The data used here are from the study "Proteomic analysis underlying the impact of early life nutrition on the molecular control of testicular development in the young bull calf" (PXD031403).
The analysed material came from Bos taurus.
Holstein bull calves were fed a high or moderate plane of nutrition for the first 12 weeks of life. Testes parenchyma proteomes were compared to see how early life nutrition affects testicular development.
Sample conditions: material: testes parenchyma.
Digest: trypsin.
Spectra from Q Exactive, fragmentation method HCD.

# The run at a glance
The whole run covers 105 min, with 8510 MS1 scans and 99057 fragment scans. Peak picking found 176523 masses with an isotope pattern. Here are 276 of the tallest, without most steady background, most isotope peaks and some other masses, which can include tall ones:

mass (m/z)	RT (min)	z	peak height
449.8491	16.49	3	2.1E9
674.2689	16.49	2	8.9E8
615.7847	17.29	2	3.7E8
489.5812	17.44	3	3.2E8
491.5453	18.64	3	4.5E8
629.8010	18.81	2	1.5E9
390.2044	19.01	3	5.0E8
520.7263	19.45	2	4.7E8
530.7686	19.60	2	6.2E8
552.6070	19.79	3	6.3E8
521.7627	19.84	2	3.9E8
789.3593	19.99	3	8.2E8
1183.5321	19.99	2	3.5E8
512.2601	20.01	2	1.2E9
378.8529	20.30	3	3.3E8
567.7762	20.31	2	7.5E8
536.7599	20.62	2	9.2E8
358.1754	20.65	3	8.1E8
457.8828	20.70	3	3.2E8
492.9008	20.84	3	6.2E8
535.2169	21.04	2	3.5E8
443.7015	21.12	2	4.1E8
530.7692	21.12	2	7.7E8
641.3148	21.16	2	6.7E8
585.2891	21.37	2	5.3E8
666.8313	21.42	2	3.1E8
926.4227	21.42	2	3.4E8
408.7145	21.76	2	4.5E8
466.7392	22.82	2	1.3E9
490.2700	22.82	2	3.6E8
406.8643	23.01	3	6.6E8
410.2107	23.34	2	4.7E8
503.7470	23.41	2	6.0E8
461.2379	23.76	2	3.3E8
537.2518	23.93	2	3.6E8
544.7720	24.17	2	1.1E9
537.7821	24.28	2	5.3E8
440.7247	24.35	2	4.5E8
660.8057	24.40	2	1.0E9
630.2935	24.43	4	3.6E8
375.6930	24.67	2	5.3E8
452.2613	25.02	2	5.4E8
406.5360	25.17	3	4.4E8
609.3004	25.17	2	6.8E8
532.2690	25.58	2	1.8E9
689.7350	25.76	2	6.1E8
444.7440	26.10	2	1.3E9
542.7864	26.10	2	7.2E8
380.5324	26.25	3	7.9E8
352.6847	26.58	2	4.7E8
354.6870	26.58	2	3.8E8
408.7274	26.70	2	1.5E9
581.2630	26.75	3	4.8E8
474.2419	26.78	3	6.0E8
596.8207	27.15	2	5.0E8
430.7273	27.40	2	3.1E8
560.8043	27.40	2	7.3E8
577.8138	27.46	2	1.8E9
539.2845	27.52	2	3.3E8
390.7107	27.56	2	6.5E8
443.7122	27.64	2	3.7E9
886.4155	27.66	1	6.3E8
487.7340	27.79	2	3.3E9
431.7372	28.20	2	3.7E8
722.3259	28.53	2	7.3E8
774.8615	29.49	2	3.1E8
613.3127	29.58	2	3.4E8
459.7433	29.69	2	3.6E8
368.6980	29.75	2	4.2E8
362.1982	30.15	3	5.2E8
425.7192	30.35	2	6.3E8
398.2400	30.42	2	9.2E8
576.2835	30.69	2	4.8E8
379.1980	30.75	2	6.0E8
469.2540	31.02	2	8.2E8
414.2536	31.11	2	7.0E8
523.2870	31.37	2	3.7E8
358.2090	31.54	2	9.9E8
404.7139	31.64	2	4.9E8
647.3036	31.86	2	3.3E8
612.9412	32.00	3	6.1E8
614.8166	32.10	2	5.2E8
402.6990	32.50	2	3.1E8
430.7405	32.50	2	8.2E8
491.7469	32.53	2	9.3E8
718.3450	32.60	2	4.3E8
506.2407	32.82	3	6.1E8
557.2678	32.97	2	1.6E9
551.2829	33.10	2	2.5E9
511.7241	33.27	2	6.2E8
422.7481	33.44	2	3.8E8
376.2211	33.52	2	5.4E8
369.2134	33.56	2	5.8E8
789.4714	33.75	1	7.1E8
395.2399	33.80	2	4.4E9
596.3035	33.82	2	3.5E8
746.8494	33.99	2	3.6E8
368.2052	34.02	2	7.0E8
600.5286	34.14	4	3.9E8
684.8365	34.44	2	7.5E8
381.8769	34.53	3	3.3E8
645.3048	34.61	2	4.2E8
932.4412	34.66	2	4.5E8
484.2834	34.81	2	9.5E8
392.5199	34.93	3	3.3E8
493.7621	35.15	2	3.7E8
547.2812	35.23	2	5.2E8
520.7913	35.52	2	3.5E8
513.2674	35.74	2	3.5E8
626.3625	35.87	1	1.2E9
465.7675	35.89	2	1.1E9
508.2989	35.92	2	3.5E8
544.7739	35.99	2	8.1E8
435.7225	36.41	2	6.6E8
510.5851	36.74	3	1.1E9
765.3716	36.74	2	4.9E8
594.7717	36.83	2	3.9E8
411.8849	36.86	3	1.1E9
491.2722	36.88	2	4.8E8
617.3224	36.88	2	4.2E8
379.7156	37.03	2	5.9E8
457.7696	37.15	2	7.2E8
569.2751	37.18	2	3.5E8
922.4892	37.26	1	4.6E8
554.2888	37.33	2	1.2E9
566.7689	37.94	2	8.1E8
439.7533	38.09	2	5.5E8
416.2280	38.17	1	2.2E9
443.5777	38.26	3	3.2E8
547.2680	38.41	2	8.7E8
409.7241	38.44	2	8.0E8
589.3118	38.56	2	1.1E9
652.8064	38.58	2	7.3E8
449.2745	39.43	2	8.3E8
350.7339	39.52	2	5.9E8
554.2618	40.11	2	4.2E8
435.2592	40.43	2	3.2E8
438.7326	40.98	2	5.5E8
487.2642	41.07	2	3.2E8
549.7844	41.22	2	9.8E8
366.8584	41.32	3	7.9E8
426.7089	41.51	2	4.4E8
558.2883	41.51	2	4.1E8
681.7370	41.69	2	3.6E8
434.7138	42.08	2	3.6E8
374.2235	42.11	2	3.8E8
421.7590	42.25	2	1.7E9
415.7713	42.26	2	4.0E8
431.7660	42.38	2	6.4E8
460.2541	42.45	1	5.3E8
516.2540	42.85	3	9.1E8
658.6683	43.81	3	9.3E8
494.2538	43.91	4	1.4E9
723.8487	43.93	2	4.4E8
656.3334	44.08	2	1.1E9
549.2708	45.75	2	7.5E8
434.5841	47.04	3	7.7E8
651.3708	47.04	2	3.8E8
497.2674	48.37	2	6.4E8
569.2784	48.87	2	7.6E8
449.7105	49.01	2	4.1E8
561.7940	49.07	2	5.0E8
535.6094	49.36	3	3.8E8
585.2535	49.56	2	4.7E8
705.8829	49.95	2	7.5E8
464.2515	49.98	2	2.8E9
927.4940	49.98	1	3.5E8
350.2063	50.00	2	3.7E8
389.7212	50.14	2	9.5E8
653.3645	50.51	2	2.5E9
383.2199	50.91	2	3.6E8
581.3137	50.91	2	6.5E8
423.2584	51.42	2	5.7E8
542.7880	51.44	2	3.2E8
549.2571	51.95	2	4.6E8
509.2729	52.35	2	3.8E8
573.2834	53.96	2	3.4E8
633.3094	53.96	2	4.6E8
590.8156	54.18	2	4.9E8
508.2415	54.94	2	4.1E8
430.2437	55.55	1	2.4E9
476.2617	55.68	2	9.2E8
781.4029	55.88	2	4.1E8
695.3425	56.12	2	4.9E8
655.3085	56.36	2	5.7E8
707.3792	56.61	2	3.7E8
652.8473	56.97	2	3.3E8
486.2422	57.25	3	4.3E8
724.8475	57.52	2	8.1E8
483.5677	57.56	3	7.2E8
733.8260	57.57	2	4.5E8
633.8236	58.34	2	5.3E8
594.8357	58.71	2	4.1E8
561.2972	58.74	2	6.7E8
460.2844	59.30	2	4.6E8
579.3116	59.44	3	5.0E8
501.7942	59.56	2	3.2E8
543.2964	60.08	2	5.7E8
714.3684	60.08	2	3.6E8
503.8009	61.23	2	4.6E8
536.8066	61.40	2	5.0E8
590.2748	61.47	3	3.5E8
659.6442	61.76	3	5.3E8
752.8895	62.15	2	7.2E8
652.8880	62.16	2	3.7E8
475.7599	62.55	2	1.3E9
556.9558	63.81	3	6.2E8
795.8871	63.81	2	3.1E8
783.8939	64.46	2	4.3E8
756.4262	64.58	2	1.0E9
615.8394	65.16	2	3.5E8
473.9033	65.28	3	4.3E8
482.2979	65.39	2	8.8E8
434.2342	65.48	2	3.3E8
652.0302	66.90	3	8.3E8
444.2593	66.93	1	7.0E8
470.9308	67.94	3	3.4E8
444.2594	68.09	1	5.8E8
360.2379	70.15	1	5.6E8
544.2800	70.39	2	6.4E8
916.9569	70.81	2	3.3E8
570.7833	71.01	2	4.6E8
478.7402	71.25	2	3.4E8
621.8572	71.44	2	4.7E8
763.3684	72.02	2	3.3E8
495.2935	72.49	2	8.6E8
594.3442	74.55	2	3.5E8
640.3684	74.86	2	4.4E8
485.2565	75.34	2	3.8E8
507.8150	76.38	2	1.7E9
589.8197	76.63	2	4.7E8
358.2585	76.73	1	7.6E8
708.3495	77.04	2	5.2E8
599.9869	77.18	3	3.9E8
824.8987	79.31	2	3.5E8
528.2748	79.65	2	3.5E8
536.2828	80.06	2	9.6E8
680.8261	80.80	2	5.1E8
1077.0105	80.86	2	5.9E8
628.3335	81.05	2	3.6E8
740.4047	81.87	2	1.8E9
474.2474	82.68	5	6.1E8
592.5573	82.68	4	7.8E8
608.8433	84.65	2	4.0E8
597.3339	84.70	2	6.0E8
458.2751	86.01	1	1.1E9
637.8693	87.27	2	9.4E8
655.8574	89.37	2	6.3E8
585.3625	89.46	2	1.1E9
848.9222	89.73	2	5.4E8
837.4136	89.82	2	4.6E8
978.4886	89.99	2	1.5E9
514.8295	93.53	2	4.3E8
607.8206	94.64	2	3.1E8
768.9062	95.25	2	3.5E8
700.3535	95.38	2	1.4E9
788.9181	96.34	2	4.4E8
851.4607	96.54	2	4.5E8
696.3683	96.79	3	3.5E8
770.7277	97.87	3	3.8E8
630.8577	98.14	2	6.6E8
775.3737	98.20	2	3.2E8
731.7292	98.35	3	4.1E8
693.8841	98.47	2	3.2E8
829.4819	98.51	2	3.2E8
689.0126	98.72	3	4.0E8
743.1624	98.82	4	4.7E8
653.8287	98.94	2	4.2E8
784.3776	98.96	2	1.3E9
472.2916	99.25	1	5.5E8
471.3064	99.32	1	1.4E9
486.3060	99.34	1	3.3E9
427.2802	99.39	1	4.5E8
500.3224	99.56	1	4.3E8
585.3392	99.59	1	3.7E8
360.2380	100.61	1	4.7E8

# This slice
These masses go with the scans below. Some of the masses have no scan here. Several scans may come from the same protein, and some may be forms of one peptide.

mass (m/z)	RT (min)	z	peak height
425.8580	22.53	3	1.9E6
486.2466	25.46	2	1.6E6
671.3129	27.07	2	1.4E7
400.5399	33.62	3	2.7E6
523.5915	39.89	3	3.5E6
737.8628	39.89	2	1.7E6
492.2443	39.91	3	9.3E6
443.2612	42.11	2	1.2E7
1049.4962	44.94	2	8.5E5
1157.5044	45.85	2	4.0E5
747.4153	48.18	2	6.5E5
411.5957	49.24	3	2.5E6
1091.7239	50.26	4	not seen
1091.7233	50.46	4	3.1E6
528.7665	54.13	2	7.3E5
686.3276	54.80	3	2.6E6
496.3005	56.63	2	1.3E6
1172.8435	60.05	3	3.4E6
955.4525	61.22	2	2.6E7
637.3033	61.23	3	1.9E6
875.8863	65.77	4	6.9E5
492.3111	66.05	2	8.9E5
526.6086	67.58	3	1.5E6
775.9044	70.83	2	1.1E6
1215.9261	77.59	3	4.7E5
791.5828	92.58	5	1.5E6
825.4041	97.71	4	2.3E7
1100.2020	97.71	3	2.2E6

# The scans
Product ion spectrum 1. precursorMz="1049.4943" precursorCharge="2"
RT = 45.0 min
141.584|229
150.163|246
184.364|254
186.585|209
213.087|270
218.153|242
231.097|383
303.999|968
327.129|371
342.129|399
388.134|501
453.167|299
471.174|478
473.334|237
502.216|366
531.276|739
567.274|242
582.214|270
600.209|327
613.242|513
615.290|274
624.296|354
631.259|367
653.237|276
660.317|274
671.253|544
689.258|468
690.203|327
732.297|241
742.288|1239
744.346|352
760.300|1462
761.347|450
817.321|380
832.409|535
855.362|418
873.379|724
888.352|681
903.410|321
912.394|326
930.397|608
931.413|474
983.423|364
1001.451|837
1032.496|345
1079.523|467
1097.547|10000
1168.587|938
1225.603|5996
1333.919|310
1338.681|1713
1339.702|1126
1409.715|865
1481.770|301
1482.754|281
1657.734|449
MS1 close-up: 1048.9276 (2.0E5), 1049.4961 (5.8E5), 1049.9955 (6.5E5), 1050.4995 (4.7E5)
Suggested sequence: EEETEAAIGAPPAATEGPETK
Assignment confidence: 0.90
Interpreted peaks: 231.097 [a2] | 388.134 [b3] | 471.174 [b4-18] | 531.276 [y5] | 567.274 [internal-PPAATE] | 600.209 [b5-18] | 660.317 [y6] | 671.253 [b6-18] | 689.258 [b6] | 742.288 [b7-18] | 744.346 [y7-17] | 760.300 [b7] | 832.409 [y8] | 855.362 [b8-18] | 873.379 [b8] | 912.394 [b9-18] | 930.397 [b9] | 983.423 [b10-18] | 1001.451 [b10] | 1079.523 [y11-18] | 1097.547 [y11] | 1168.587 [y12] | 1225.603 [y13] | 1338.681 [y14] | 1409.715 [y15]

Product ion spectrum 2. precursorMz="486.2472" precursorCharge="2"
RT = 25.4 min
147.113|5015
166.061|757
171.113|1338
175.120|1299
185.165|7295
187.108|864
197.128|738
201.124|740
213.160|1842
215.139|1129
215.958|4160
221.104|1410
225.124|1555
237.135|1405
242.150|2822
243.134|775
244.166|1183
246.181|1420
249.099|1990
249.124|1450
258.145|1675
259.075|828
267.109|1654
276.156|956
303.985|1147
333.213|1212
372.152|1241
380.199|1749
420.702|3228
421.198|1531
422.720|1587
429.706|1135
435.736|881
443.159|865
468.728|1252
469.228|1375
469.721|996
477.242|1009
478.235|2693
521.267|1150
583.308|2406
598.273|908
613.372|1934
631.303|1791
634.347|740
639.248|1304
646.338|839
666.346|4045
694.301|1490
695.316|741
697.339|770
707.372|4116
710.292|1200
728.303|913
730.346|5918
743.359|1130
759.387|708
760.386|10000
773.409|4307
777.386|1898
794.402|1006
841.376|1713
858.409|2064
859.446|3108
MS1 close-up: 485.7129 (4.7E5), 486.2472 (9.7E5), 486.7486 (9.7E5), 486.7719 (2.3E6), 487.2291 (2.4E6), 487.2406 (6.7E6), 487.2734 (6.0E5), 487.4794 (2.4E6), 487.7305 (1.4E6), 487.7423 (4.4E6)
Suggested sequence: IQM[Oxidation]SYSVK
Assignment confidence: 0.99
Interpreted peaks: 147.113 [y1] | 225.124 [b2-17] | 242.150 [b2] | 246.181 [y2] | 333.213 [y3] | 420.702 [y7-18^2] | 429.706 [y7^2] | 477.242 [precursor-18^2] | 583.308 [y5] | 666.346 [y6-64] | 730.346 [y6] | 794.402 [y7-64] | 841.376 [y7-17] | 858.409 [y7]

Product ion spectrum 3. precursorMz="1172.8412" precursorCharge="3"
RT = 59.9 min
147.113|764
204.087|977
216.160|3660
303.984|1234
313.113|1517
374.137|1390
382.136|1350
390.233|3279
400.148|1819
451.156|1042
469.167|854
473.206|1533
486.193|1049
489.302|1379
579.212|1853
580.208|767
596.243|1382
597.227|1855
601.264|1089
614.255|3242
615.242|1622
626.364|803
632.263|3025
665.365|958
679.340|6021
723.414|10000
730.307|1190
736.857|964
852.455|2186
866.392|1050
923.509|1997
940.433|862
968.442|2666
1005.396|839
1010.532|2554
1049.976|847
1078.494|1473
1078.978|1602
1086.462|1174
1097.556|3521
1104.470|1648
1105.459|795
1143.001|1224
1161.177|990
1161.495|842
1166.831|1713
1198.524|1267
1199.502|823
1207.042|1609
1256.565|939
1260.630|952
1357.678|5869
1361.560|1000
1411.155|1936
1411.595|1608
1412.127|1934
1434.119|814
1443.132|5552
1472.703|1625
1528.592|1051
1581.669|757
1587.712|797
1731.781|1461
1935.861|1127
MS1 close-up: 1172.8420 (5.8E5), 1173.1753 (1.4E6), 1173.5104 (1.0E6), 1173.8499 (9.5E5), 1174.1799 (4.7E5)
Suggested sequence: QGSGSSQPM[Oxidation]EVQEGYGFGSDDPYSSAEPHVSGVK
Assignment confidence: 0.99
Interpreted peaks: 147.113 [y1] | 313.113 [b4-17] | 374.137 [internal-PM[Oxidation]E] | 390.233 [y4] | 400.148 [b5-17] | 473.206 [internal-PM[Oxidation]EV] | 486.193 [b6-18] | 489.302 [y5] | 601.264 [internal-PM[Oxidation]EVQ] | 614.255 [b7-18] | 615.242 [b7-17] | 626.364 [y6] | 632.263 [b7] | 679.340 [y13^2] | 723.414 [y7] | 730.307 [internal-PM[Oxidation]EVQE] | 736.857 [y14^2] | 852.455 [y8] | 866.392 [y17^2] | 923.509 [y9] | 968.442 [y19^2] | 1005.396 [b10] | 1010.532 [y10] | 1049.976 [y20^2] | 1078.494 [y21^2] | 1086.462 [b11-18] | 1097.556 [y11] | 1104.470 [b11] | 1143.001 [y22^2] | 1166.831 [precursor-18^3] | 1198.524 [y23-17^2] | 1207.042 [y23^2] | 1256.565 [y24^2] | 1260.630 [y12] | 1357.678 [y13] | 1361.560 [b13] | 1434.119 [y27-18^2] | 1443.132 [y27^2] | 1472.703 [y14] | 1581.669 [b15] | 1587.712 [y15] | 1731.781 [y17] | 1935.861 [y19]

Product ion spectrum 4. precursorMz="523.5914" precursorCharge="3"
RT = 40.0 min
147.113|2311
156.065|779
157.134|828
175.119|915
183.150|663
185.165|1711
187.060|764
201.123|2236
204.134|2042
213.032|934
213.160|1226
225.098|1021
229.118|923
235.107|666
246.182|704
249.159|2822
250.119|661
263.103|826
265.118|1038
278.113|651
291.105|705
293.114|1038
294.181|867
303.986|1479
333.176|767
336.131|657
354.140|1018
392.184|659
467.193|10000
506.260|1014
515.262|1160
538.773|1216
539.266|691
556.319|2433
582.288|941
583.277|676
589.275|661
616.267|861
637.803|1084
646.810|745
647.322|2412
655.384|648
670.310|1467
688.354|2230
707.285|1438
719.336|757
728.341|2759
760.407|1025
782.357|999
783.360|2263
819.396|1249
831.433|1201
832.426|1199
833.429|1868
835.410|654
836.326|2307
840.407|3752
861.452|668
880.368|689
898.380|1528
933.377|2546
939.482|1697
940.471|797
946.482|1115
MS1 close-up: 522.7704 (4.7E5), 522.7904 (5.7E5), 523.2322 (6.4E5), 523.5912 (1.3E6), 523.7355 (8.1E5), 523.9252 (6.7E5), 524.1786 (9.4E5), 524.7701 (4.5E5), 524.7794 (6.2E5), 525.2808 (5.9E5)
Suggested sequence: IYESHVGISSYEGK
Assignment confidence: 0.99
Interpreted peaks: 147.113 [y1] | 204.134 [y2] | 249.159 [a2] | 333.176 [y3] | 336.131 [internal-ESH-18] | 354.140 [internal-ESH] | 538.773 [y10^2] | 582.288 [y11^2] | 583.277 [y5] | 637.803 [y12-18^2] | 646.810 [y12^2] | 670.310 [y6] | 719.336 [y13-18^2] | 728.341 [y13^2] | 840.407 [y8] | 939.482 [y9]

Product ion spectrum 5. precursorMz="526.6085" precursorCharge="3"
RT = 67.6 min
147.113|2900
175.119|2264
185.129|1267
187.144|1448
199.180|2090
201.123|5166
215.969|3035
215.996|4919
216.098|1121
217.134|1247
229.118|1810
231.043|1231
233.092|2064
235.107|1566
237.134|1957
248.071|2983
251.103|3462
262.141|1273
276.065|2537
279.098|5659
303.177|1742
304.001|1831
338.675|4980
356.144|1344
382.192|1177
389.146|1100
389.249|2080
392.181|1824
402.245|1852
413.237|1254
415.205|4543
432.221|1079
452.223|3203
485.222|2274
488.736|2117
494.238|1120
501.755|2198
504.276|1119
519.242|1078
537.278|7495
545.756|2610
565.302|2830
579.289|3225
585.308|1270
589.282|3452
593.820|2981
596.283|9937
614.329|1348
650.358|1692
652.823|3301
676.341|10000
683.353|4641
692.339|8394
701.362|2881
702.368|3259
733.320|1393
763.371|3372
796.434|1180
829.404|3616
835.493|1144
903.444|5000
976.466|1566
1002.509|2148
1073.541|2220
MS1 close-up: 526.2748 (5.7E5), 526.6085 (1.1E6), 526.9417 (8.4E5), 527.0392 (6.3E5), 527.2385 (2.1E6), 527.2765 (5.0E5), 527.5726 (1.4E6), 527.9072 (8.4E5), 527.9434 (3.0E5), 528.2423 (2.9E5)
Suggested sequence: YDLIAVSNHYGGLR
Assignment confidence: 0.99
Interpreted peaks: 175.119 [y1] | 251.103 [a2] | 279.098 [b2] | 392.181 [b3] | 402.245 [y4] | 413.237 [internal-DLIA] | 452.223 [y8^2] | 501.755 [y9^2] | 537.278 [y10^2] | 565.302 [y5] | 585.308 [y11-17^2] | 593.820 [y11^2] | 650.358 [y12^2] | 702.368 [y6] | 903.444 [y8] | 1002.509 [y9] | 1073.541 [y10]
Probable second peptide in the scan: HVITYSLSPFEQR, charge 3, m/z 526.28; its peaks: 237.134 [b2] | 303.177 [y2] | 432.221 [y3] | 579.289 [y4] | 614.329 [b5] | 676.341 [y5] | 701.362 [b6] | 763.371 [y6]

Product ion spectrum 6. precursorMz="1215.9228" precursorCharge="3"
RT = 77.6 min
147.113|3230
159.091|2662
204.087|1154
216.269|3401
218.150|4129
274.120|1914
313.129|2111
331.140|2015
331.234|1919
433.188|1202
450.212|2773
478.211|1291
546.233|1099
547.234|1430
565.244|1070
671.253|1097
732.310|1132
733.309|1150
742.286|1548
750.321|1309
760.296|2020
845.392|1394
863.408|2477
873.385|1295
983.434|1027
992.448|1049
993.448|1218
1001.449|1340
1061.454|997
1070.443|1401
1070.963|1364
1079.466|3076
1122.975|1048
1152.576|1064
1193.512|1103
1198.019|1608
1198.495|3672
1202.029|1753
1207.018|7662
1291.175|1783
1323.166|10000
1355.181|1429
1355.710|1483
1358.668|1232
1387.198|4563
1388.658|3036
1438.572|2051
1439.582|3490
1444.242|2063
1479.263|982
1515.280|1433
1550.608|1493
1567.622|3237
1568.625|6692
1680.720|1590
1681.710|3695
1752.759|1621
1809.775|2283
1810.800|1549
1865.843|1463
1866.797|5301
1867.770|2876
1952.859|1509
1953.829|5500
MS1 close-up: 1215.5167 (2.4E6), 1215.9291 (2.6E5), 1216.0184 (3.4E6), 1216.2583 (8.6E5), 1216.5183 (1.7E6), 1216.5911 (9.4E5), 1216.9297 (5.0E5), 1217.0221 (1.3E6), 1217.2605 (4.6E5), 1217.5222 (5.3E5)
Compared with scan 1, the neutral mass is about 1547.77 Da heavier. Shared peaks include scan 1's b7, b8 and b10.
Suggested sequence: EEETEAAIGAPPAATEGPETKPVLM[Oxidation]ALGEGPGAEGPR
Assignment confidence: 0.60
Interpreted peaks: 671.253 [b6-18] | 732.310 [a7] | 742.286 [b7-18] | 760.296 [b7] | 845.392 [a8] | 873.385 [b8] | 983.434 [b10-18] | 1001.449 [b10] | 1291.175 [y27-64^2] | 1323.166 [y27^2] | 1358.668 [y28^2] | 1387.198 [y29^2] | 1479.263 [y31^2]

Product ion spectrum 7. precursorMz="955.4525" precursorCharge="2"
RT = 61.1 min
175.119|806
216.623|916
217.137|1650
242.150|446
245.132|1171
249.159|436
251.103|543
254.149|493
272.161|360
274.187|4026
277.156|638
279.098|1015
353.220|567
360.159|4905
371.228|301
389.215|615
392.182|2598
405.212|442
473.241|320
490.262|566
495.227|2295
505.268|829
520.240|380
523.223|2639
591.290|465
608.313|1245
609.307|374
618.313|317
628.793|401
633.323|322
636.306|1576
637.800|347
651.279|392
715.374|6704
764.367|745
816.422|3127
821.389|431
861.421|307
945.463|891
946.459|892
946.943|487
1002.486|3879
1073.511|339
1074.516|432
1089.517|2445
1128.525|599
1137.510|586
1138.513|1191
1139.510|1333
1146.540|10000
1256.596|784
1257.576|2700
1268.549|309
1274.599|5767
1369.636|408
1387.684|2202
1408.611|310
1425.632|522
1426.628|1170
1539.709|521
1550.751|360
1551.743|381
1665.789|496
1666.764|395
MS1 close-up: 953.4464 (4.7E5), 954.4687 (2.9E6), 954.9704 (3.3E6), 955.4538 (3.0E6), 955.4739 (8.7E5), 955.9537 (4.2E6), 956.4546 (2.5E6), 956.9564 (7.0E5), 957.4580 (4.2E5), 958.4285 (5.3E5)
Suggested sequence: MLDYLQGSGETPQTDVR
Assignment confidence: 0.99
Interpreted peaks: 175.119 [y1] | 217.137 [a2] | 242.150 [internal-LQ] | 245.132 [b2] | 249.159 [internal-YL-28] | 251.103 [internal-DY-28] | 274.187 [y2] | 277.156 [internal-YL] | 279.098 [internal-DY] | 360.159 [b3] | 389.215 [y3] | 392.182 [internal-LDY] | 405.212 [internal-YLQ] | 473.241 [y8^2] | 490.262 [y4] | 495.227 [a4] | 505.268 [internal-LDYL] | 520.240 [internal-DYLQ] | 523.223 [b4] | 608.313 [a5] | 628.793 [y12-18^2] | 636.306 [b5] | 637.800 [y12^2] | 715.374 [y6] | 764.367 [b6] | 816.422 [y7] | 821.389 [b7] | 945.463 [y8] | 946.459 [y8 iso1] | 946.943 [precursor-17^2] | 1002.486 [y9] | 1089.517 [y10] | 1128.525 [y11-18] | 1146.540 [y11] | 1256.596 [y12-18] | 1257.576 [y12-17] | 1274.599 [y12] | 1387.684 [y13] | 1550.751 [y14] | 1551.743 [y14 iso1]

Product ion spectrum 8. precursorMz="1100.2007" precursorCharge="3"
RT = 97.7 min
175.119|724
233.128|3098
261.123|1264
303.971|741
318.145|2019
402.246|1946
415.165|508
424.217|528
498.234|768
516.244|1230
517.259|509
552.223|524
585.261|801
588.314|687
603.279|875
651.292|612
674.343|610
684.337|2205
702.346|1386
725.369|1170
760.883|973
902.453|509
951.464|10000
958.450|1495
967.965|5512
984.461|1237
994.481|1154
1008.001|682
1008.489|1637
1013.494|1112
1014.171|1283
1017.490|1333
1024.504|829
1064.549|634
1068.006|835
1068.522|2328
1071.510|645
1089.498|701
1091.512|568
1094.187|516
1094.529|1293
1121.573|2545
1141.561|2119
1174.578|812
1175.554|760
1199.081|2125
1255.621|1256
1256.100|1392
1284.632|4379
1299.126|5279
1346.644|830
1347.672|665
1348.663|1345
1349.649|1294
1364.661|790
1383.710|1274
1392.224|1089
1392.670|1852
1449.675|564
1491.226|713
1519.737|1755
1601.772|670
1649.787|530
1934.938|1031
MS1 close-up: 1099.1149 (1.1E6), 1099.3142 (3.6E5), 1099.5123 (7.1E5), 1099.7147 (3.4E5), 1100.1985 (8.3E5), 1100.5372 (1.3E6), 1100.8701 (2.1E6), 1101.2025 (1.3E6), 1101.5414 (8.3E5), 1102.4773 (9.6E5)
Suggested sequence: PYGPTSVSLDFSLPGMEHVYGIPEHADNLR
Assignment confidence: 0.99
Interpreted peaks: 175.119 [y1] | 233.128 [a2] | 261.123 [b2] | 318.145 [b3] | 402.246 [y3] | 415.165 [internal-PGME] | 498.234 [b5-18] | 516.244 [b5] | 552.223 [internal-PGMEH] | 585.261 [b6-18] | 588.314 [y5] | 603.279 [b6] | 651.292 [internal-PGMEHV] | 684.337 [b7-18] | 702.346 [b7] | 725.369 [y6] | 760.883 [y13^2] | 902.453 [b9] | 951.464 [y8] | 958.450 [b18^2] | 967.965 [y17^2] | 994.481 [y27^3] | 1013.494 [y28^3] | 1017.490 [b10] | 1024.504 [y18^2] | 1064.549 [y9] | 1094.187 [precursor-18^3] | 1094.529 [precursor-17^3] | 1121.573 [y10] | 1141.561 [y20^2] | 1174.578 [b22^2] | 1255.621 [y22^2] | 1284.632 [y11] | 1299.126 [y23^2] | 1348.663 [y24^2] | 1364.661 [b13] | 1383.710 [y12] | 1491.226 [y27^2] | 1519.737 [y28^2] | 1649.787 [b16]

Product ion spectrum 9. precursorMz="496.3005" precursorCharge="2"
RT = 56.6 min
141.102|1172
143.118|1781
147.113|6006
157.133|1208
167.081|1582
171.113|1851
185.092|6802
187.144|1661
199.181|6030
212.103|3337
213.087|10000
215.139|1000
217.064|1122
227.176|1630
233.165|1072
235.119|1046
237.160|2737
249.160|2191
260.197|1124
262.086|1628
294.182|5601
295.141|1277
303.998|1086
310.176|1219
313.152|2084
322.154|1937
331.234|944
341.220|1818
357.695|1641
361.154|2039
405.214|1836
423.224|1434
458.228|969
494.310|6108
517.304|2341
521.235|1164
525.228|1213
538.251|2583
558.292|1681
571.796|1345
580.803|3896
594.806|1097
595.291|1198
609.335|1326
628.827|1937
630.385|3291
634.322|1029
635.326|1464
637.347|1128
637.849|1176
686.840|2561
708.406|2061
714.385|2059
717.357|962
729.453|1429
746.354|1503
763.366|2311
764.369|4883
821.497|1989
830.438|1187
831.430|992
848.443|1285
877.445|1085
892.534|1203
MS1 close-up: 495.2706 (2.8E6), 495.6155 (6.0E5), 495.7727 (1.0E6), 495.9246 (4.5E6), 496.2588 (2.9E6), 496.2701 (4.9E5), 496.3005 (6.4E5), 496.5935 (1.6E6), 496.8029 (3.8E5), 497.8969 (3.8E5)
Suggested sequence: VAIVDPHIK
Assignment confidence: 0.99
Interpreted peaks: 143.118 [a2] | 147.113 [y1] | 171.113 [b2] | 260.197 [y2] | 494.310 [y4] | 609.335 [y5] | 708.406 [y6] | 821.497 [y7] | 892.534 [y8]

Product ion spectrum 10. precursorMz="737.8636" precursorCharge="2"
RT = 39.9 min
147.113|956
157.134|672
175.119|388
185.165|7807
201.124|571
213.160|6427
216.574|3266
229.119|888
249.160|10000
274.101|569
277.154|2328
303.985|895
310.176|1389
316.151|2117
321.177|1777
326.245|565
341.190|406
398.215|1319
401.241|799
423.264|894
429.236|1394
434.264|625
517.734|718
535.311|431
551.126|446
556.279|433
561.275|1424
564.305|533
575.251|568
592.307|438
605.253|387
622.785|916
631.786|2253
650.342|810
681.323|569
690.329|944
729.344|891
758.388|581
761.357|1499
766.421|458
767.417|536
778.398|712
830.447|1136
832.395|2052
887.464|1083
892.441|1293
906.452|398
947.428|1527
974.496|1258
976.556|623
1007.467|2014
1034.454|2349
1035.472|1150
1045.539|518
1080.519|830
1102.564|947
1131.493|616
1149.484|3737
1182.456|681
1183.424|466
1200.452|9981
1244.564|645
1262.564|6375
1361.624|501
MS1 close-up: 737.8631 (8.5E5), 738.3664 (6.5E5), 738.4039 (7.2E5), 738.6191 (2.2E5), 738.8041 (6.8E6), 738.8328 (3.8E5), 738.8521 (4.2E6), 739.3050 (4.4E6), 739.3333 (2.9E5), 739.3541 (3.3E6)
Suggested sequence: IVLDSDAAEYGGHK
Assignment confidence: 0.99
Interpreted peaks: 147.113 [y1] | 185.165 [a2] | 201.124 [internal-LD-28] | 213.160 [b2] | 229.119 [internal-LD] | 316.151 [internal-LDS] | 326.245 [b3] | 341.190 [y3] | 398.215 [y4] | 423.264 [b4-18] | 517.734 [y10^2] | 561.275 [y5] | 575.251 [y11^2] | 622.785 [y12-18^2] | 631.786 [y12^2] | 681.323 [y13^2] | 690.329 [y6] | 729.344 [precursor-17^2] | 761.357 [y7] | 832.395 [y8] | 947.428 [y9] | 1034.454 [y10] | 1149.484 [y11] | 1244.564 [y12-18] | 1262.564 [y12] | 1361.624 [y13]
Probable second peptide in the scan: SGETGASGPPGFVGEK, charge 2, m/z 738.85; its peaks: 830.447 [y8] | 887.464 [y9] | 974.496 [y10] | 1045.539 [y11]

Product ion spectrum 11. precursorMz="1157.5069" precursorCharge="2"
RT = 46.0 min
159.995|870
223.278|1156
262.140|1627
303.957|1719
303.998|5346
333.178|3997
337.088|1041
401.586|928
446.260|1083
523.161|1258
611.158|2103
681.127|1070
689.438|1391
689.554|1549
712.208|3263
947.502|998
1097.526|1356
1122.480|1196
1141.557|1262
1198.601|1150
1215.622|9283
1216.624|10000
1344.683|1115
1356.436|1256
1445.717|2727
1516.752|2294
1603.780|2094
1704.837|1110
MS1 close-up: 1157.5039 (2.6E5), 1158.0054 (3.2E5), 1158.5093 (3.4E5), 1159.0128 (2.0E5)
Suggested sequence: [Acetyl]-M[Oxidation]M[Oxidation]C[Carbamidomethyl]GGTSATQPATAETQAIADK
Assignment confidence: 0.90
Interpreted peaks: 262.140 [y2] | 333.178 [y3] | 337.088 [b2] | 446.260 [y4] | 611.158 [b5] | 712.208 [b6] | 1198.601 [y12-17] | 1215.622 [y12] | 1216.624 [y12 iso1]

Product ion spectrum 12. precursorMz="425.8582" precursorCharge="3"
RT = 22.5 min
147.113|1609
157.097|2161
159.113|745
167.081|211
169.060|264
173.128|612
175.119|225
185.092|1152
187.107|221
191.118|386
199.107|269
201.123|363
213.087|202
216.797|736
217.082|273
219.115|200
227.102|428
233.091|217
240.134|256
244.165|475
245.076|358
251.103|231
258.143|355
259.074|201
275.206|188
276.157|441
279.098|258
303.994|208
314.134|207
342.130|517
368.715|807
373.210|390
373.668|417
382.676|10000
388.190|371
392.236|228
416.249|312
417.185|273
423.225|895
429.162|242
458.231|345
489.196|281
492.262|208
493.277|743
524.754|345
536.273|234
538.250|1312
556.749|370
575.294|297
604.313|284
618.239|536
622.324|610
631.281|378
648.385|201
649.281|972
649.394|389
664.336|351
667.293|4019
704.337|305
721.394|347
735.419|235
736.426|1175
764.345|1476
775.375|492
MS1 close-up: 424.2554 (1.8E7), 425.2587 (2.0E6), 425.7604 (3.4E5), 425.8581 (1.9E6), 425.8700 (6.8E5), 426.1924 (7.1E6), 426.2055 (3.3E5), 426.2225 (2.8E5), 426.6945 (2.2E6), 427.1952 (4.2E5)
Suggested sequence: YDEM[Oxidation]VESMKK
Assignment confidence: 0.90
Interpreted peaks: 147.113 [y1] | 251.103 [a2] | 275.206 [y2] | 279.098 [b2] | 493.277 [y4] | 524.754 [y9-64^2] | 556.749 [y9^2] | 604.313 [y5-18] | 622.324 [y5] | 721.394 [y6]
Probable second peptide in the scan: SPEDFEK, charge 2, m/z 426.19; its peaks: 185.092 [b2] | 276.157 [y2] | 314.134 [b3] | 423.225 [y3] | 429.162 [b4] | 538.250 [y4] | 667.293 [y5] | 764.345 [y6]

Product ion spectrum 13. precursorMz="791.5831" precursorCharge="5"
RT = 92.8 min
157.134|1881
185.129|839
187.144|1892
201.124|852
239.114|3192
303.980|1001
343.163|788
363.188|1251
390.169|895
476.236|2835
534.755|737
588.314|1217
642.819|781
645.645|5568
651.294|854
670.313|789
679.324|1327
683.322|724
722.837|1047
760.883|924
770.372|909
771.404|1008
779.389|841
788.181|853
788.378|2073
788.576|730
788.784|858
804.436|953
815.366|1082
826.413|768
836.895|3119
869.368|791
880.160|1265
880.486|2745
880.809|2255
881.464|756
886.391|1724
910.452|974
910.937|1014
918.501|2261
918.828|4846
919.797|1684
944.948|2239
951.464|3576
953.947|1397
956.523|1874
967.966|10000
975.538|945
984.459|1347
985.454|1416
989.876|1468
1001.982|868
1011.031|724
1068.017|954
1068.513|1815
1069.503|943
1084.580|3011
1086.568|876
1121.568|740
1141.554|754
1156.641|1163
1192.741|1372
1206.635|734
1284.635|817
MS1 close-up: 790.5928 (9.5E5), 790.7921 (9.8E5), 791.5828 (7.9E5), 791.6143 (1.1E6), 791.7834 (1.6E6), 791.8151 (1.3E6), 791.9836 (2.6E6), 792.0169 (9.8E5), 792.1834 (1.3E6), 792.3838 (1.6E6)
Relative to scan 8, this peptide measures about 655.30 Da heavier. Shared peaks include that scan's y5, y8, y10, y11, y13^2, y17^2 and y20^2.
Suggested sequence: THSDSKPYGPTSVSLDFSLPGMEHVYGIPEHADNLR
Assignment confidence: 0.90
Interpreted peaks: 201.124 [internal-SL] | 239.114 [b2] | 343.163 [internal-DNL] | 363.188 [y6^2] | 476.236 [y8^2] | 588.314 [y5] | 642.819 [y11^2] | 645.645 [y17^3] | 651.294 [internal-PGMEHV] | 670.313 [b13-18^2] | 679.324 [b13^2] | 722.837 [b14^2] | 760.883 [y13^2] | 770.372 [b15-18^2] | 779.389 [b15^2] | 788.181 [precursor-17^5] | 788.378 [precursor-17^5 iso1] | 788.576 [precursor-17^5 iso2] | 788.784 [precursor-17^5 iso3] | 836.895 [b16^2] | 944.948 [b18-18^2] | 951.464 [y8] | 953.947 [b18^2] | 967.966 [y17^2] | 1001.982 [b19-17^2] | 1068.017 [y19^2] | 1068.513 [y19^2 iso1] | 1121.568 [y10] | 1141.554 [y20^2] | 1284.635 [y11]

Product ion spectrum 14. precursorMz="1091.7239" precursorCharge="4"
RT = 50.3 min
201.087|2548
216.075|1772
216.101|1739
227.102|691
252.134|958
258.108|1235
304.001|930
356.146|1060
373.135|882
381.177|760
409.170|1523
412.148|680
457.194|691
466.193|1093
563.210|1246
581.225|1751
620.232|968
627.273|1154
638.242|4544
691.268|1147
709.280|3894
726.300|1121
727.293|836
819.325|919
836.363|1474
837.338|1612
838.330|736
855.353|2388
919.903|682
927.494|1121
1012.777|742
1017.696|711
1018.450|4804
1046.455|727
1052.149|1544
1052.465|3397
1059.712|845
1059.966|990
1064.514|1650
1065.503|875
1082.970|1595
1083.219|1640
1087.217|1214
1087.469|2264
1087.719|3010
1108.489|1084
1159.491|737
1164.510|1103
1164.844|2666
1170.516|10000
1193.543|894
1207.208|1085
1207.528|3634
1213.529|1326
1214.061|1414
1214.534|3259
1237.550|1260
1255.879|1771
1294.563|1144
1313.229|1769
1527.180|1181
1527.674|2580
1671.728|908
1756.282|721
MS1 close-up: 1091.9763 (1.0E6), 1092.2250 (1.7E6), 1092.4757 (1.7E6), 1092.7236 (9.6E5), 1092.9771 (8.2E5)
Suggested sequence: EPAEGDGAQPEETPGDDNKPDETQGKPEHDEPGAWEETFK
Assignment confidence: 0.90
Interpreted peaks: 201.087 [internal-AE] | 227.102 [b2] | 258.108 [internal-AEG] | 356.146 [internal-PEE] | 373.135 [internal-AEGD] | 409.170 [b4-18] | 457.194 [internal-PEET] | 466.193 [b5-18] | 581.225 [b6-18] | 627.273 [internal-PGDDNK] | 638.242 [b7-18] | 709.280 [b8-18] | 727.293 [b8] | 836.363 [y14^2] | 837.338 [b9-18] | 838.330 [b9-17] | 855.353 [b9] | 919.903 [y16-18^2] | 1018.450 [y27^3] | 1052.149 [y28^3] | 1064.514 [y9] | 1087.217 [precursor-18^4] | 1087.469 [precursor-17^4] | 1087.719 [precursor-17^4 iso1] | 1170.516 [y31^3] | 1193.543 [y10] | 1214.061 [y21^2] | 1255.879 [y34^3] | 1313.229 [y36^3] | 1527.180 [y27^2] | 1527.674 [y27^2 iso1] | 1671.728 [y14]

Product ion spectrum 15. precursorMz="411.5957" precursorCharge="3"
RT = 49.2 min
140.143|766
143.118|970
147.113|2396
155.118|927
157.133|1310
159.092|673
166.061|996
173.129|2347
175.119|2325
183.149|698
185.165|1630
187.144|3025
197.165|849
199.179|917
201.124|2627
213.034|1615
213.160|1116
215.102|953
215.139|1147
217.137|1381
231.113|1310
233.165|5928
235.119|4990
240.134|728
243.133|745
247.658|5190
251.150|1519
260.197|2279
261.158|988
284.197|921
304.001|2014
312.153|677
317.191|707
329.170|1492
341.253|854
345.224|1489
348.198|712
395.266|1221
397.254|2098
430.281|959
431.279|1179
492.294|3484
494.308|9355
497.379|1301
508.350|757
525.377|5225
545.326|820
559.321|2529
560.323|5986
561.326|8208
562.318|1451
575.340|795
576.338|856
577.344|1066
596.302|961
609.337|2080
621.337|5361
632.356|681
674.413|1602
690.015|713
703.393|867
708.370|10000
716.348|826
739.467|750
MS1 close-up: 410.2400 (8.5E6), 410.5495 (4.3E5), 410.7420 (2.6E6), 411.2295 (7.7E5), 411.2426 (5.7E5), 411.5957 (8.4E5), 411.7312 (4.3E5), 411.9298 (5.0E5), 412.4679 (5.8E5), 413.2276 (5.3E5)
Compared with scan 9, this peptide measures about 241.18 Da heavier. Recurring here: that scan's y1, y2, y4 and y5.
Suggested sequence: KLVAIVDPHIK
Assignment confidence: 0.99
Interpreted peaks: 147.113 [y1] | 247.658 [y4^2] | 260.197 [y2] | 284.197 [internal-LVA] | 312.153 [internal-VDP] | 341.253 [b3] | 395.266 [b4-17] | 397.254 [y3] | 494.308 [y4] | 497.379 [a5] | 508.350 [b5-17] | 525.377 [b5] | 609.337 [y5] | 739.467 [b7]

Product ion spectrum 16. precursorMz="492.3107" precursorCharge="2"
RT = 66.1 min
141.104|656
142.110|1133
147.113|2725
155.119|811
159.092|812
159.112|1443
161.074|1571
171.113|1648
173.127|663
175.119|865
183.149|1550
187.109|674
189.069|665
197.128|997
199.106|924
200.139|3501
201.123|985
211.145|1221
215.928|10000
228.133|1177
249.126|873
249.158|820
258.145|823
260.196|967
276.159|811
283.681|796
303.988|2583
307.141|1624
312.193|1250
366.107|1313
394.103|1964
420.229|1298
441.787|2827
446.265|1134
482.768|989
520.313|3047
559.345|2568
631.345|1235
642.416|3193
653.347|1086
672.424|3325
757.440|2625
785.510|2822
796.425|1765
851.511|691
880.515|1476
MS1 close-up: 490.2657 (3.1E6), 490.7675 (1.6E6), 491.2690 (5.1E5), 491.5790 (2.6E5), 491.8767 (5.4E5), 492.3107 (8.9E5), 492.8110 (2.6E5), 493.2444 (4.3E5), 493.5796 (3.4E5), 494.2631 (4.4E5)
Suggested sequence: TPLILAVEK
Assignment confidence: 0.99
Interpreted peaks: 147.113 [y1] | 171.113 [a2] | 199.106 [b2] | 258.145 [y2-18] | 276.159 [y2] | 312.193 [b3] | 441.787 [y8^2] | 446.265 [y4] | 559.345 [y5] | 672.424 [y6] | 785.510 [y7]

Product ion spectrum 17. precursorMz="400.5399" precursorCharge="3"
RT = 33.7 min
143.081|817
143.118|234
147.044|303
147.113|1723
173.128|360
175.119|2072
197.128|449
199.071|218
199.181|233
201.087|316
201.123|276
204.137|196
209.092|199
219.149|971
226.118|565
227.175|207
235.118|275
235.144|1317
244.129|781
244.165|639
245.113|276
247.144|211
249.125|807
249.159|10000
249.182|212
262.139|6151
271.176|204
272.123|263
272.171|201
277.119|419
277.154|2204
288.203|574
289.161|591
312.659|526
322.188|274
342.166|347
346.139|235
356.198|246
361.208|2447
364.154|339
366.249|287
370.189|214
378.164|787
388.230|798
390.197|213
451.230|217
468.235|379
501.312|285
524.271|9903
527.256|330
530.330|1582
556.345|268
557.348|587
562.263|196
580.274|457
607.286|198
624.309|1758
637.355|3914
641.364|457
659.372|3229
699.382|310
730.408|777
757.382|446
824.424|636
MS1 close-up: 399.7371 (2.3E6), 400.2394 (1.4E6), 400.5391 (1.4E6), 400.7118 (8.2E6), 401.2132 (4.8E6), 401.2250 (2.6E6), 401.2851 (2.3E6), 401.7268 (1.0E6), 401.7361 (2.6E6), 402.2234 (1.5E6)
Suggested sequence: VFESLPHENK
Assignment confidence: 0.85
Interpreted peaks: 147.113 [y1] | 219.149 [a2] | 244.129 [y2-17] | 247.144 [b2] | 312.659 [y5^2] | 390.197 [y3] | 468.235 [y8-18^2] | 527.256 [y4] | 607.286 [y5-17] | 624.309 [y5] | 824.424 [y7]

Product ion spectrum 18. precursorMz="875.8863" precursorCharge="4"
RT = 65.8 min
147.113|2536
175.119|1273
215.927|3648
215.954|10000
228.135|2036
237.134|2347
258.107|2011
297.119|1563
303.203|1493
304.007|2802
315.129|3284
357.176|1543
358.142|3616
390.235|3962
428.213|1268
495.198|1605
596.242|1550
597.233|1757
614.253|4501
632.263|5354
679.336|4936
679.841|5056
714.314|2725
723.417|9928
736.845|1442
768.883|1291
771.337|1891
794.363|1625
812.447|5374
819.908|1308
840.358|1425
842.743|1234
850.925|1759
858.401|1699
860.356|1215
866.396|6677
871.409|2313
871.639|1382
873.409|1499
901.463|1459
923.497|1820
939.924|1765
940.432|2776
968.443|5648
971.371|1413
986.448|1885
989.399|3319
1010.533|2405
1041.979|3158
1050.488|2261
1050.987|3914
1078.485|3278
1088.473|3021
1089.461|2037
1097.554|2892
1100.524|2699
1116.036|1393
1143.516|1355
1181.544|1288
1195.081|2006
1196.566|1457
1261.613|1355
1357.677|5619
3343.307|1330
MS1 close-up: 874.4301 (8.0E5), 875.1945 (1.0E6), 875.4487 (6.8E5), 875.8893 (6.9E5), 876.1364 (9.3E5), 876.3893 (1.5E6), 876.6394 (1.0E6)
Compared with scan 3, this peptide measures about 15.99 Da lighter. Shared peaks include that scan's y9, y10, y11, y13, y13^2, y17^2, y19^2 and y21^2. Shifted by that mass: scan 3's b10 to 989.399, b11 to 1088.473.
Suggested sequence: QGSGSSQPMEVQEGYGFGSDDPYSSAEPHVSGVK
Assignment confidence: 0.98
Interpreted peaks: 147.113 [y1] | 228.135 [internal-VQ] | 237.134 [internal-HV] | 258.107 [internal-QE] | 297.119 [internal-QEG-18] | 303.203 [y3] | 315.129 [internal-QEG] | 357.176 [internal-EVQ] | 358.142 [internal-PME] | 390.235 [y4] | 614.253 [b7-18] | 632.263 [b7] | 679.336 [y13^2] | 679.841 [y13^2 iso1] | 714.314 [internal-PMEVQE] | 723.417 [y7] | 794.363 [y15^2] | 860.356 [b9] | 866.396 [y17^2] | 871.639 [precursor-17^4] | 923.497 [y9] | 939.924 [y18^2] | 940.432 [y18^2 iso1] | 968.443 [y19^2] | 989.399 [b10] | 1010.533 [y10] | 1078.485 [y21^2] | 1088.473 [b11] | 1097.554 [y11] | 1357.677 [y13]

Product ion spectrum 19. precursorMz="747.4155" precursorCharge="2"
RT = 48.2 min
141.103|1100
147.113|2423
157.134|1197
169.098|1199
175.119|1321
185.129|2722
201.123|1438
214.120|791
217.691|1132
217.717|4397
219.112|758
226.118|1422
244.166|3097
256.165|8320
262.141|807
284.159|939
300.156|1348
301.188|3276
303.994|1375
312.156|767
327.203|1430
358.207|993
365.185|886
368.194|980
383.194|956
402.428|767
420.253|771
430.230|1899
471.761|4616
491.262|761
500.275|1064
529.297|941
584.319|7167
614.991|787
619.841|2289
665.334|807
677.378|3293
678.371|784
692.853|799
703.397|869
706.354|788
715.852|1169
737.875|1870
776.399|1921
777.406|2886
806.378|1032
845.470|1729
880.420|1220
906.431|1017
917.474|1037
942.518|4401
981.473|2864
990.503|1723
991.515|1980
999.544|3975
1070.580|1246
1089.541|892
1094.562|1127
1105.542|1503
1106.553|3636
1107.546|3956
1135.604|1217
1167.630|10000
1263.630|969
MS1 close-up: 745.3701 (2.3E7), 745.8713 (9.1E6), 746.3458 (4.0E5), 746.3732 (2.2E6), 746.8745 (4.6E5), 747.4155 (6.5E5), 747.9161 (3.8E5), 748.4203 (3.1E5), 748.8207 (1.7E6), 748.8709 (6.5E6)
Suggested sequence: ALAAPAGPPAPGPPGPR
Assignment confidence: 0.99
Interpreted peaks: 141.103 [internal-AP-28] | 157.134 [a2] | 169.098 [internal-AP] | 175.119 [y1] | 185.129 [b2] | 226.118 [internal-PAG] | 256.165 [b3] | 327.203 [b4] | 471.761 [y10^2] | 491.262 [internal-PAGPPA] | 500.275 [y11^2] | 584.319 [y13^2] | 619.841 [y14^2] | 677.378 [y7] | 845.470 [y9] | 942.518 [y10] | 999.544 [y11] | 1070.580 [y12] | 1167.630 [y13]

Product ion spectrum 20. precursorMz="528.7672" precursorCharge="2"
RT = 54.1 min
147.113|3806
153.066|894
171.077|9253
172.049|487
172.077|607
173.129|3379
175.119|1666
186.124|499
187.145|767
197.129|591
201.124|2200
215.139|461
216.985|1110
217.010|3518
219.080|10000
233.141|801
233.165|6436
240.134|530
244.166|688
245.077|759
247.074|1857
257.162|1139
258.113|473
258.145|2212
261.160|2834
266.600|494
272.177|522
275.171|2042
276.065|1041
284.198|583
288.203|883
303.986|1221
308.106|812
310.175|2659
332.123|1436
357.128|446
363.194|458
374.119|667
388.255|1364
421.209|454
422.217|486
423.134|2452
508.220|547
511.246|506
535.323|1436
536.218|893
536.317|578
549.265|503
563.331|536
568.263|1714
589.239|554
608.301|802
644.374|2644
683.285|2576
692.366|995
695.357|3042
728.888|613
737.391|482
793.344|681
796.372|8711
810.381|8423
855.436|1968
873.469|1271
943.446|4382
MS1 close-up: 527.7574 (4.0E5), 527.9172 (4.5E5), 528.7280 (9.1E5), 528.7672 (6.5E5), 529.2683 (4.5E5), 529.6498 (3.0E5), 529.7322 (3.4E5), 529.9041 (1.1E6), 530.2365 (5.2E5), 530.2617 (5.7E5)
Suggested sequence: IFIDEEYK
Assignment confidence: 0.99
Interpreted peaks: 147.113 [y1] | 233.165 [a2] | 261.160 [b2] | 310.175 [y2] | 374.119 [internal-DEE] | 421.209 [y3-18] | 568.263 [y4] | 683.285 [y5] | 796.372 [y6] | 943.446 [y7]
Probable second peptide in the scan: DMDC[Carbamidomethyl]FLQK, charge 2, m/z 528.73; its peaks: 247.074 [b2] | 275.171 [y2] | 388.255 [y3] | 535.323 [y4] | 695.357 [y5] | 810.381 [y6]

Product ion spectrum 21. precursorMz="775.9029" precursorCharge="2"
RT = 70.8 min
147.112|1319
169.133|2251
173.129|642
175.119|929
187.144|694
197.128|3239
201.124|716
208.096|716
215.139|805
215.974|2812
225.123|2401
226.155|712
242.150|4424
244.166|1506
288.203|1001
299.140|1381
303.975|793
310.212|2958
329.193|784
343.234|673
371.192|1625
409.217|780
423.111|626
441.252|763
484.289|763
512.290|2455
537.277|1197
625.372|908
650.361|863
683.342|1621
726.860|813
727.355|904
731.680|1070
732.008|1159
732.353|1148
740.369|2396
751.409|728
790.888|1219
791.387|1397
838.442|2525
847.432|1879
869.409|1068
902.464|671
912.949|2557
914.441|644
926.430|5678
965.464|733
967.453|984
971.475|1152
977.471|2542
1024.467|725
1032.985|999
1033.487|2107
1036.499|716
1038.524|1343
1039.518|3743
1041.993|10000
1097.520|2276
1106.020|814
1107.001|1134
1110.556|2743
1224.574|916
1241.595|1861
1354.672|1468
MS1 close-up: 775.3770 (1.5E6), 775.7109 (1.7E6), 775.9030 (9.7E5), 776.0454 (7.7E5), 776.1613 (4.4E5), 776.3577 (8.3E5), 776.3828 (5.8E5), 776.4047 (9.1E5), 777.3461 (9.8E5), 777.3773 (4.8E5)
Suggested sequence: PVLMALGEGPGAEGPR
Assignment confidence: 0.99
Interpreted peaks: 169.133 [a2] | 175.119 [y1] | 197.128 [b2] | 242.150 [internal-ALG] | 310.212 [b3] | 329.193 [y3] | 371.192 [internal-ALGE] | 441.252 [b4] | 512.290 [b5] | 625.372 [b6] | 683.342 [y7] | 740.369 [y8] | 869.409 [y9] | 926.430 [y10] | 1039.518 [y11] | 1110.556 [y12] | 1224.574 [y13-17] | 1241.595 [y13] | 1354.672 [y14]

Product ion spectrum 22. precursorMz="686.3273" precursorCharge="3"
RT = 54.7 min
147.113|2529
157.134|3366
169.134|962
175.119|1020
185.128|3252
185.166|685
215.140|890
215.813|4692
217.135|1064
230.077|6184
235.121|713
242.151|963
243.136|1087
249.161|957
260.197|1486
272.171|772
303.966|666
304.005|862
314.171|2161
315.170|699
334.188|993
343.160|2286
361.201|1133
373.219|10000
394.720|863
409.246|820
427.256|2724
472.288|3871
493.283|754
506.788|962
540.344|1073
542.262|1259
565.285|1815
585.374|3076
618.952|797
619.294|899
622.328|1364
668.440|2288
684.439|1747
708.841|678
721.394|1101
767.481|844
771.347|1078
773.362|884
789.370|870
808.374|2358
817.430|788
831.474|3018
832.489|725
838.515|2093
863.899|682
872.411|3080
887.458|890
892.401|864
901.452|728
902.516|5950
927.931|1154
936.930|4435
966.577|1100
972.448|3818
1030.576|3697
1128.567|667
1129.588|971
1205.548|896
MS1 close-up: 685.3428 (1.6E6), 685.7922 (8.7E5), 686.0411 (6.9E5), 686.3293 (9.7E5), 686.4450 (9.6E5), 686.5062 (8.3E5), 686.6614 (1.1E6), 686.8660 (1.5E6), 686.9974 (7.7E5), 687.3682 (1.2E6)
Against scan 12, this peptide measures about 781.41 Da heavier. Recurring here: scan 12's y1, y4, y5 and y6.
Suggested sequence: LAEQAERYDEMVESMKK
Assignment confidence: 0.99
Interpreted peaks: 147.113 [y1] | 157.134 [a2] | 185.128 [b2] | 314.171 [b3] | 361.201 [y6^2] | 493.283 [y4] | 622.328 [y5] | 721.394 [y6] | 808.374 [y13^2] | 863.899 [y14-17^2] | 872.411 [y14^2] | 927.931 [y15-18^2] | 936.930 [y15^2] | 972.448 [y16^2] | 1205.548 [b10]
Probable second peptide in the scan: DNIQAM[Oxidation]VIVPTR, charge 2, m/z 686.87; its peaks: 175.119 [y1] | 230.077 [b2] | 343.160 [b3] | 373.219 [y3] | 472.288 [y4] | 542.262 [b5] | 585.374 [y5] | 684.439 [y6] | 831.474 [y7] | 901.452 [b8] | 902.516 [y8] | 1030.576 [y9]

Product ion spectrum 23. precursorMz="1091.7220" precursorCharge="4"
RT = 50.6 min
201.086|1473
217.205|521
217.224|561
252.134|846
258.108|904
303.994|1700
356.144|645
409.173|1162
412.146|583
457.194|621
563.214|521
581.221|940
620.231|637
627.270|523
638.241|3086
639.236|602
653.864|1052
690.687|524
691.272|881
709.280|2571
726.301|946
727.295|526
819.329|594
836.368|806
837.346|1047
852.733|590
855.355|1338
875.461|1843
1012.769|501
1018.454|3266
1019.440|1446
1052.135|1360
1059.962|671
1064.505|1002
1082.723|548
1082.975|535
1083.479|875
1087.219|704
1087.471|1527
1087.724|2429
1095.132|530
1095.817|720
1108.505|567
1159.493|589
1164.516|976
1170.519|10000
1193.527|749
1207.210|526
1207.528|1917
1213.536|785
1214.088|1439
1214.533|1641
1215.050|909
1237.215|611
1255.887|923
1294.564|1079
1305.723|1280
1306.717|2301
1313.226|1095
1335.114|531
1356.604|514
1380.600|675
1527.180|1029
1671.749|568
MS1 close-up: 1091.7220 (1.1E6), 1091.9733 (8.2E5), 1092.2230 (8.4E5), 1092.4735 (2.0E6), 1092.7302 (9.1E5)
The same precursor as scan 14 and at about the same time. Shared peaks include scan 14's y14, y14^2, y27^2, y27^3, y28^3, y31^3, y34^3 and y36^3.
Suggested sequence: EPAEGDGAQPEETPGDDNKPDETQGKPEHDEPGAWEETFK
Assignment confidence: 0.90
Interpreted peaks: 201.086 [internal-AE] | 258.108 [internal-AEG] | 356.144 [internal-PEE] | 409.173 [b4-18] | 457.194 [internal-PEET] | 581.221 [b6-18] | 627.270 [internal-PGDDNK] | 638.241 [b7-18] | 709.280 [b8-18] | 727.295 [b8] | 836.368 [y14^2] | 837.346 [b9-18] | 855.355 [b9] | 1018.454 [y27^3] | 1019.440 [b29^3] | 1052.135 [y28^3] | 1064.505 [y9] | 1087.219 [precursor-18^4] | 1087.471 [precursor-17^4] | 1087.724 [precursor-17^4 iso1] | 1095.132 [y29^3] | 1170.519 [y31^3] | 1255.887 [y34^3] | 1313.226 [y36^3] | 1335.114 [y23^2] | 1527.180 [y27^2] | 1671.749 [y14]

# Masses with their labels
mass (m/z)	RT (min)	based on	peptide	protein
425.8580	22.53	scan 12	YDEM[Oxidation]VESMKK	YWHAE
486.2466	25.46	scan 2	IQM[Oxidation]SYSVK	TM9SF3
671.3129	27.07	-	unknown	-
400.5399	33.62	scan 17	VFESLPHENK	CSTB (or a close relative)
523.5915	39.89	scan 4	IYESHVGISSYEGK	GBE1
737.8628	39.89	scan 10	IVLDSDAAEYGGHK	GBE1
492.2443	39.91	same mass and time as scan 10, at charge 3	IVLDSDAAEYGGHK	GBE1
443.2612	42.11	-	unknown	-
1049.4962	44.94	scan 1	EEETEAAIGAPPAATEGPETK	TRIM28
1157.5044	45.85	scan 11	[Acetyl]-M[Oxidation]M[Oxidation]C[Carbamidomethyl]GGTSATQPATAETQAIADK	CSTB
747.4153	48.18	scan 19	ALAAPAGPPAPGPPGPR	PAK4
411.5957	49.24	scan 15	KLVAIVDPHIK	GANAB
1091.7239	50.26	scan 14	EPAEGDGAQPEETPGDDNKPDETQGKPEHDEPGAWEETFK	GANAB
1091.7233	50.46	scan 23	EPAEGDGAQPEETPGDDNKPDETQGKPEHDEPGAWEETFK	GANAB
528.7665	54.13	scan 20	IFIDEEYK	RNASEL
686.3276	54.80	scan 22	LAEQAERYDEMVESMKK	YWHAE
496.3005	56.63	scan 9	VAIVDPHIK	GANAB
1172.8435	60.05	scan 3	QGSGSSQPM[Oxidation]EVQEGYGFGSDDPYSSAEPHVSGVK	TRIM28
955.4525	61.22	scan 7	MLDYLQGSGETPQTDVR	GANAB
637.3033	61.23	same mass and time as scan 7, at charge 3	MLDYLQGSGETPQTDVR	GANAB
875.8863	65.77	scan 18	QGSGSSQPMEVQEGYGFGSDDPYSSAEPHVSGVK	TRIM28
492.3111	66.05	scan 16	TPLILAVEK	RNASEL
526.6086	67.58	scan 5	YDLIAVSNHYGGLR	USP11
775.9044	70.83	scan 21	PVLMALGEGPGAEGPR	TRIM28
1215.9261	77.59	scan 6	EEETEAAIGAPPAATEGPETKPVLM[Oxidation]ALGEGPGAEGPR (uncertain)	TRIM28, if the peptide is right
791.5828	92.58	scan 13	THSDSKPYGPTSVSLDFSLPGMEHVYGIPEHADNLR	GANAB
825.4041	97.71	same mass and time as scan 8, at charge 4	PYGPTSVSLDFSLPGMEHVYGIPEHADNLR	GANAB
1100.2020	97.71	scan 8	PYGPTSVSLDFSLPGMEHVYGIPEHADNLR	GANAB

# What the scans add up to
- Scans 1, 3, 18 and 21: 3 peptides of Transcription intermediary factor 1-beta (TRIM28, E1BJG5). These scans cover residues 439-472 and 558-594 of its 838 residues. Scan 6 may belong here too.
- Scans 4 and 10: 2 peptides of 1,4-alpha-glucan-branching enzyme (GBE1, A0A3Q1MPG8). These scans cover residues 202-215 and 651-664 of its 705 residues.
- Scans 7, 8, 9, 13, 14, 15 and 23: 6 peptides of Neutral alpha-glucosidase AB (GANAB, F1N6Y1). These scans cover residues 214-289, 360-376 and 484-494 of its 966 residues.
- Scans 11 and 17: 2 peptides of Cystatin-B (CSTB, P25417). These scans cover residues 1-22 and 69-78 of its 98 residues. 1 of the peptides could also come from a close relative.
- Scans 12 and 22: 2 peptides of 14-3-3 protein epsilon (YWHAE, P62261). These scans cover residues 13-29 of its 255 residues.
- Scans 16 and 20: 2 peptides of Ribonuclease L (RNASEL, A5H027). These scans cover residues 240-248 and 362-369 of its 723 residues.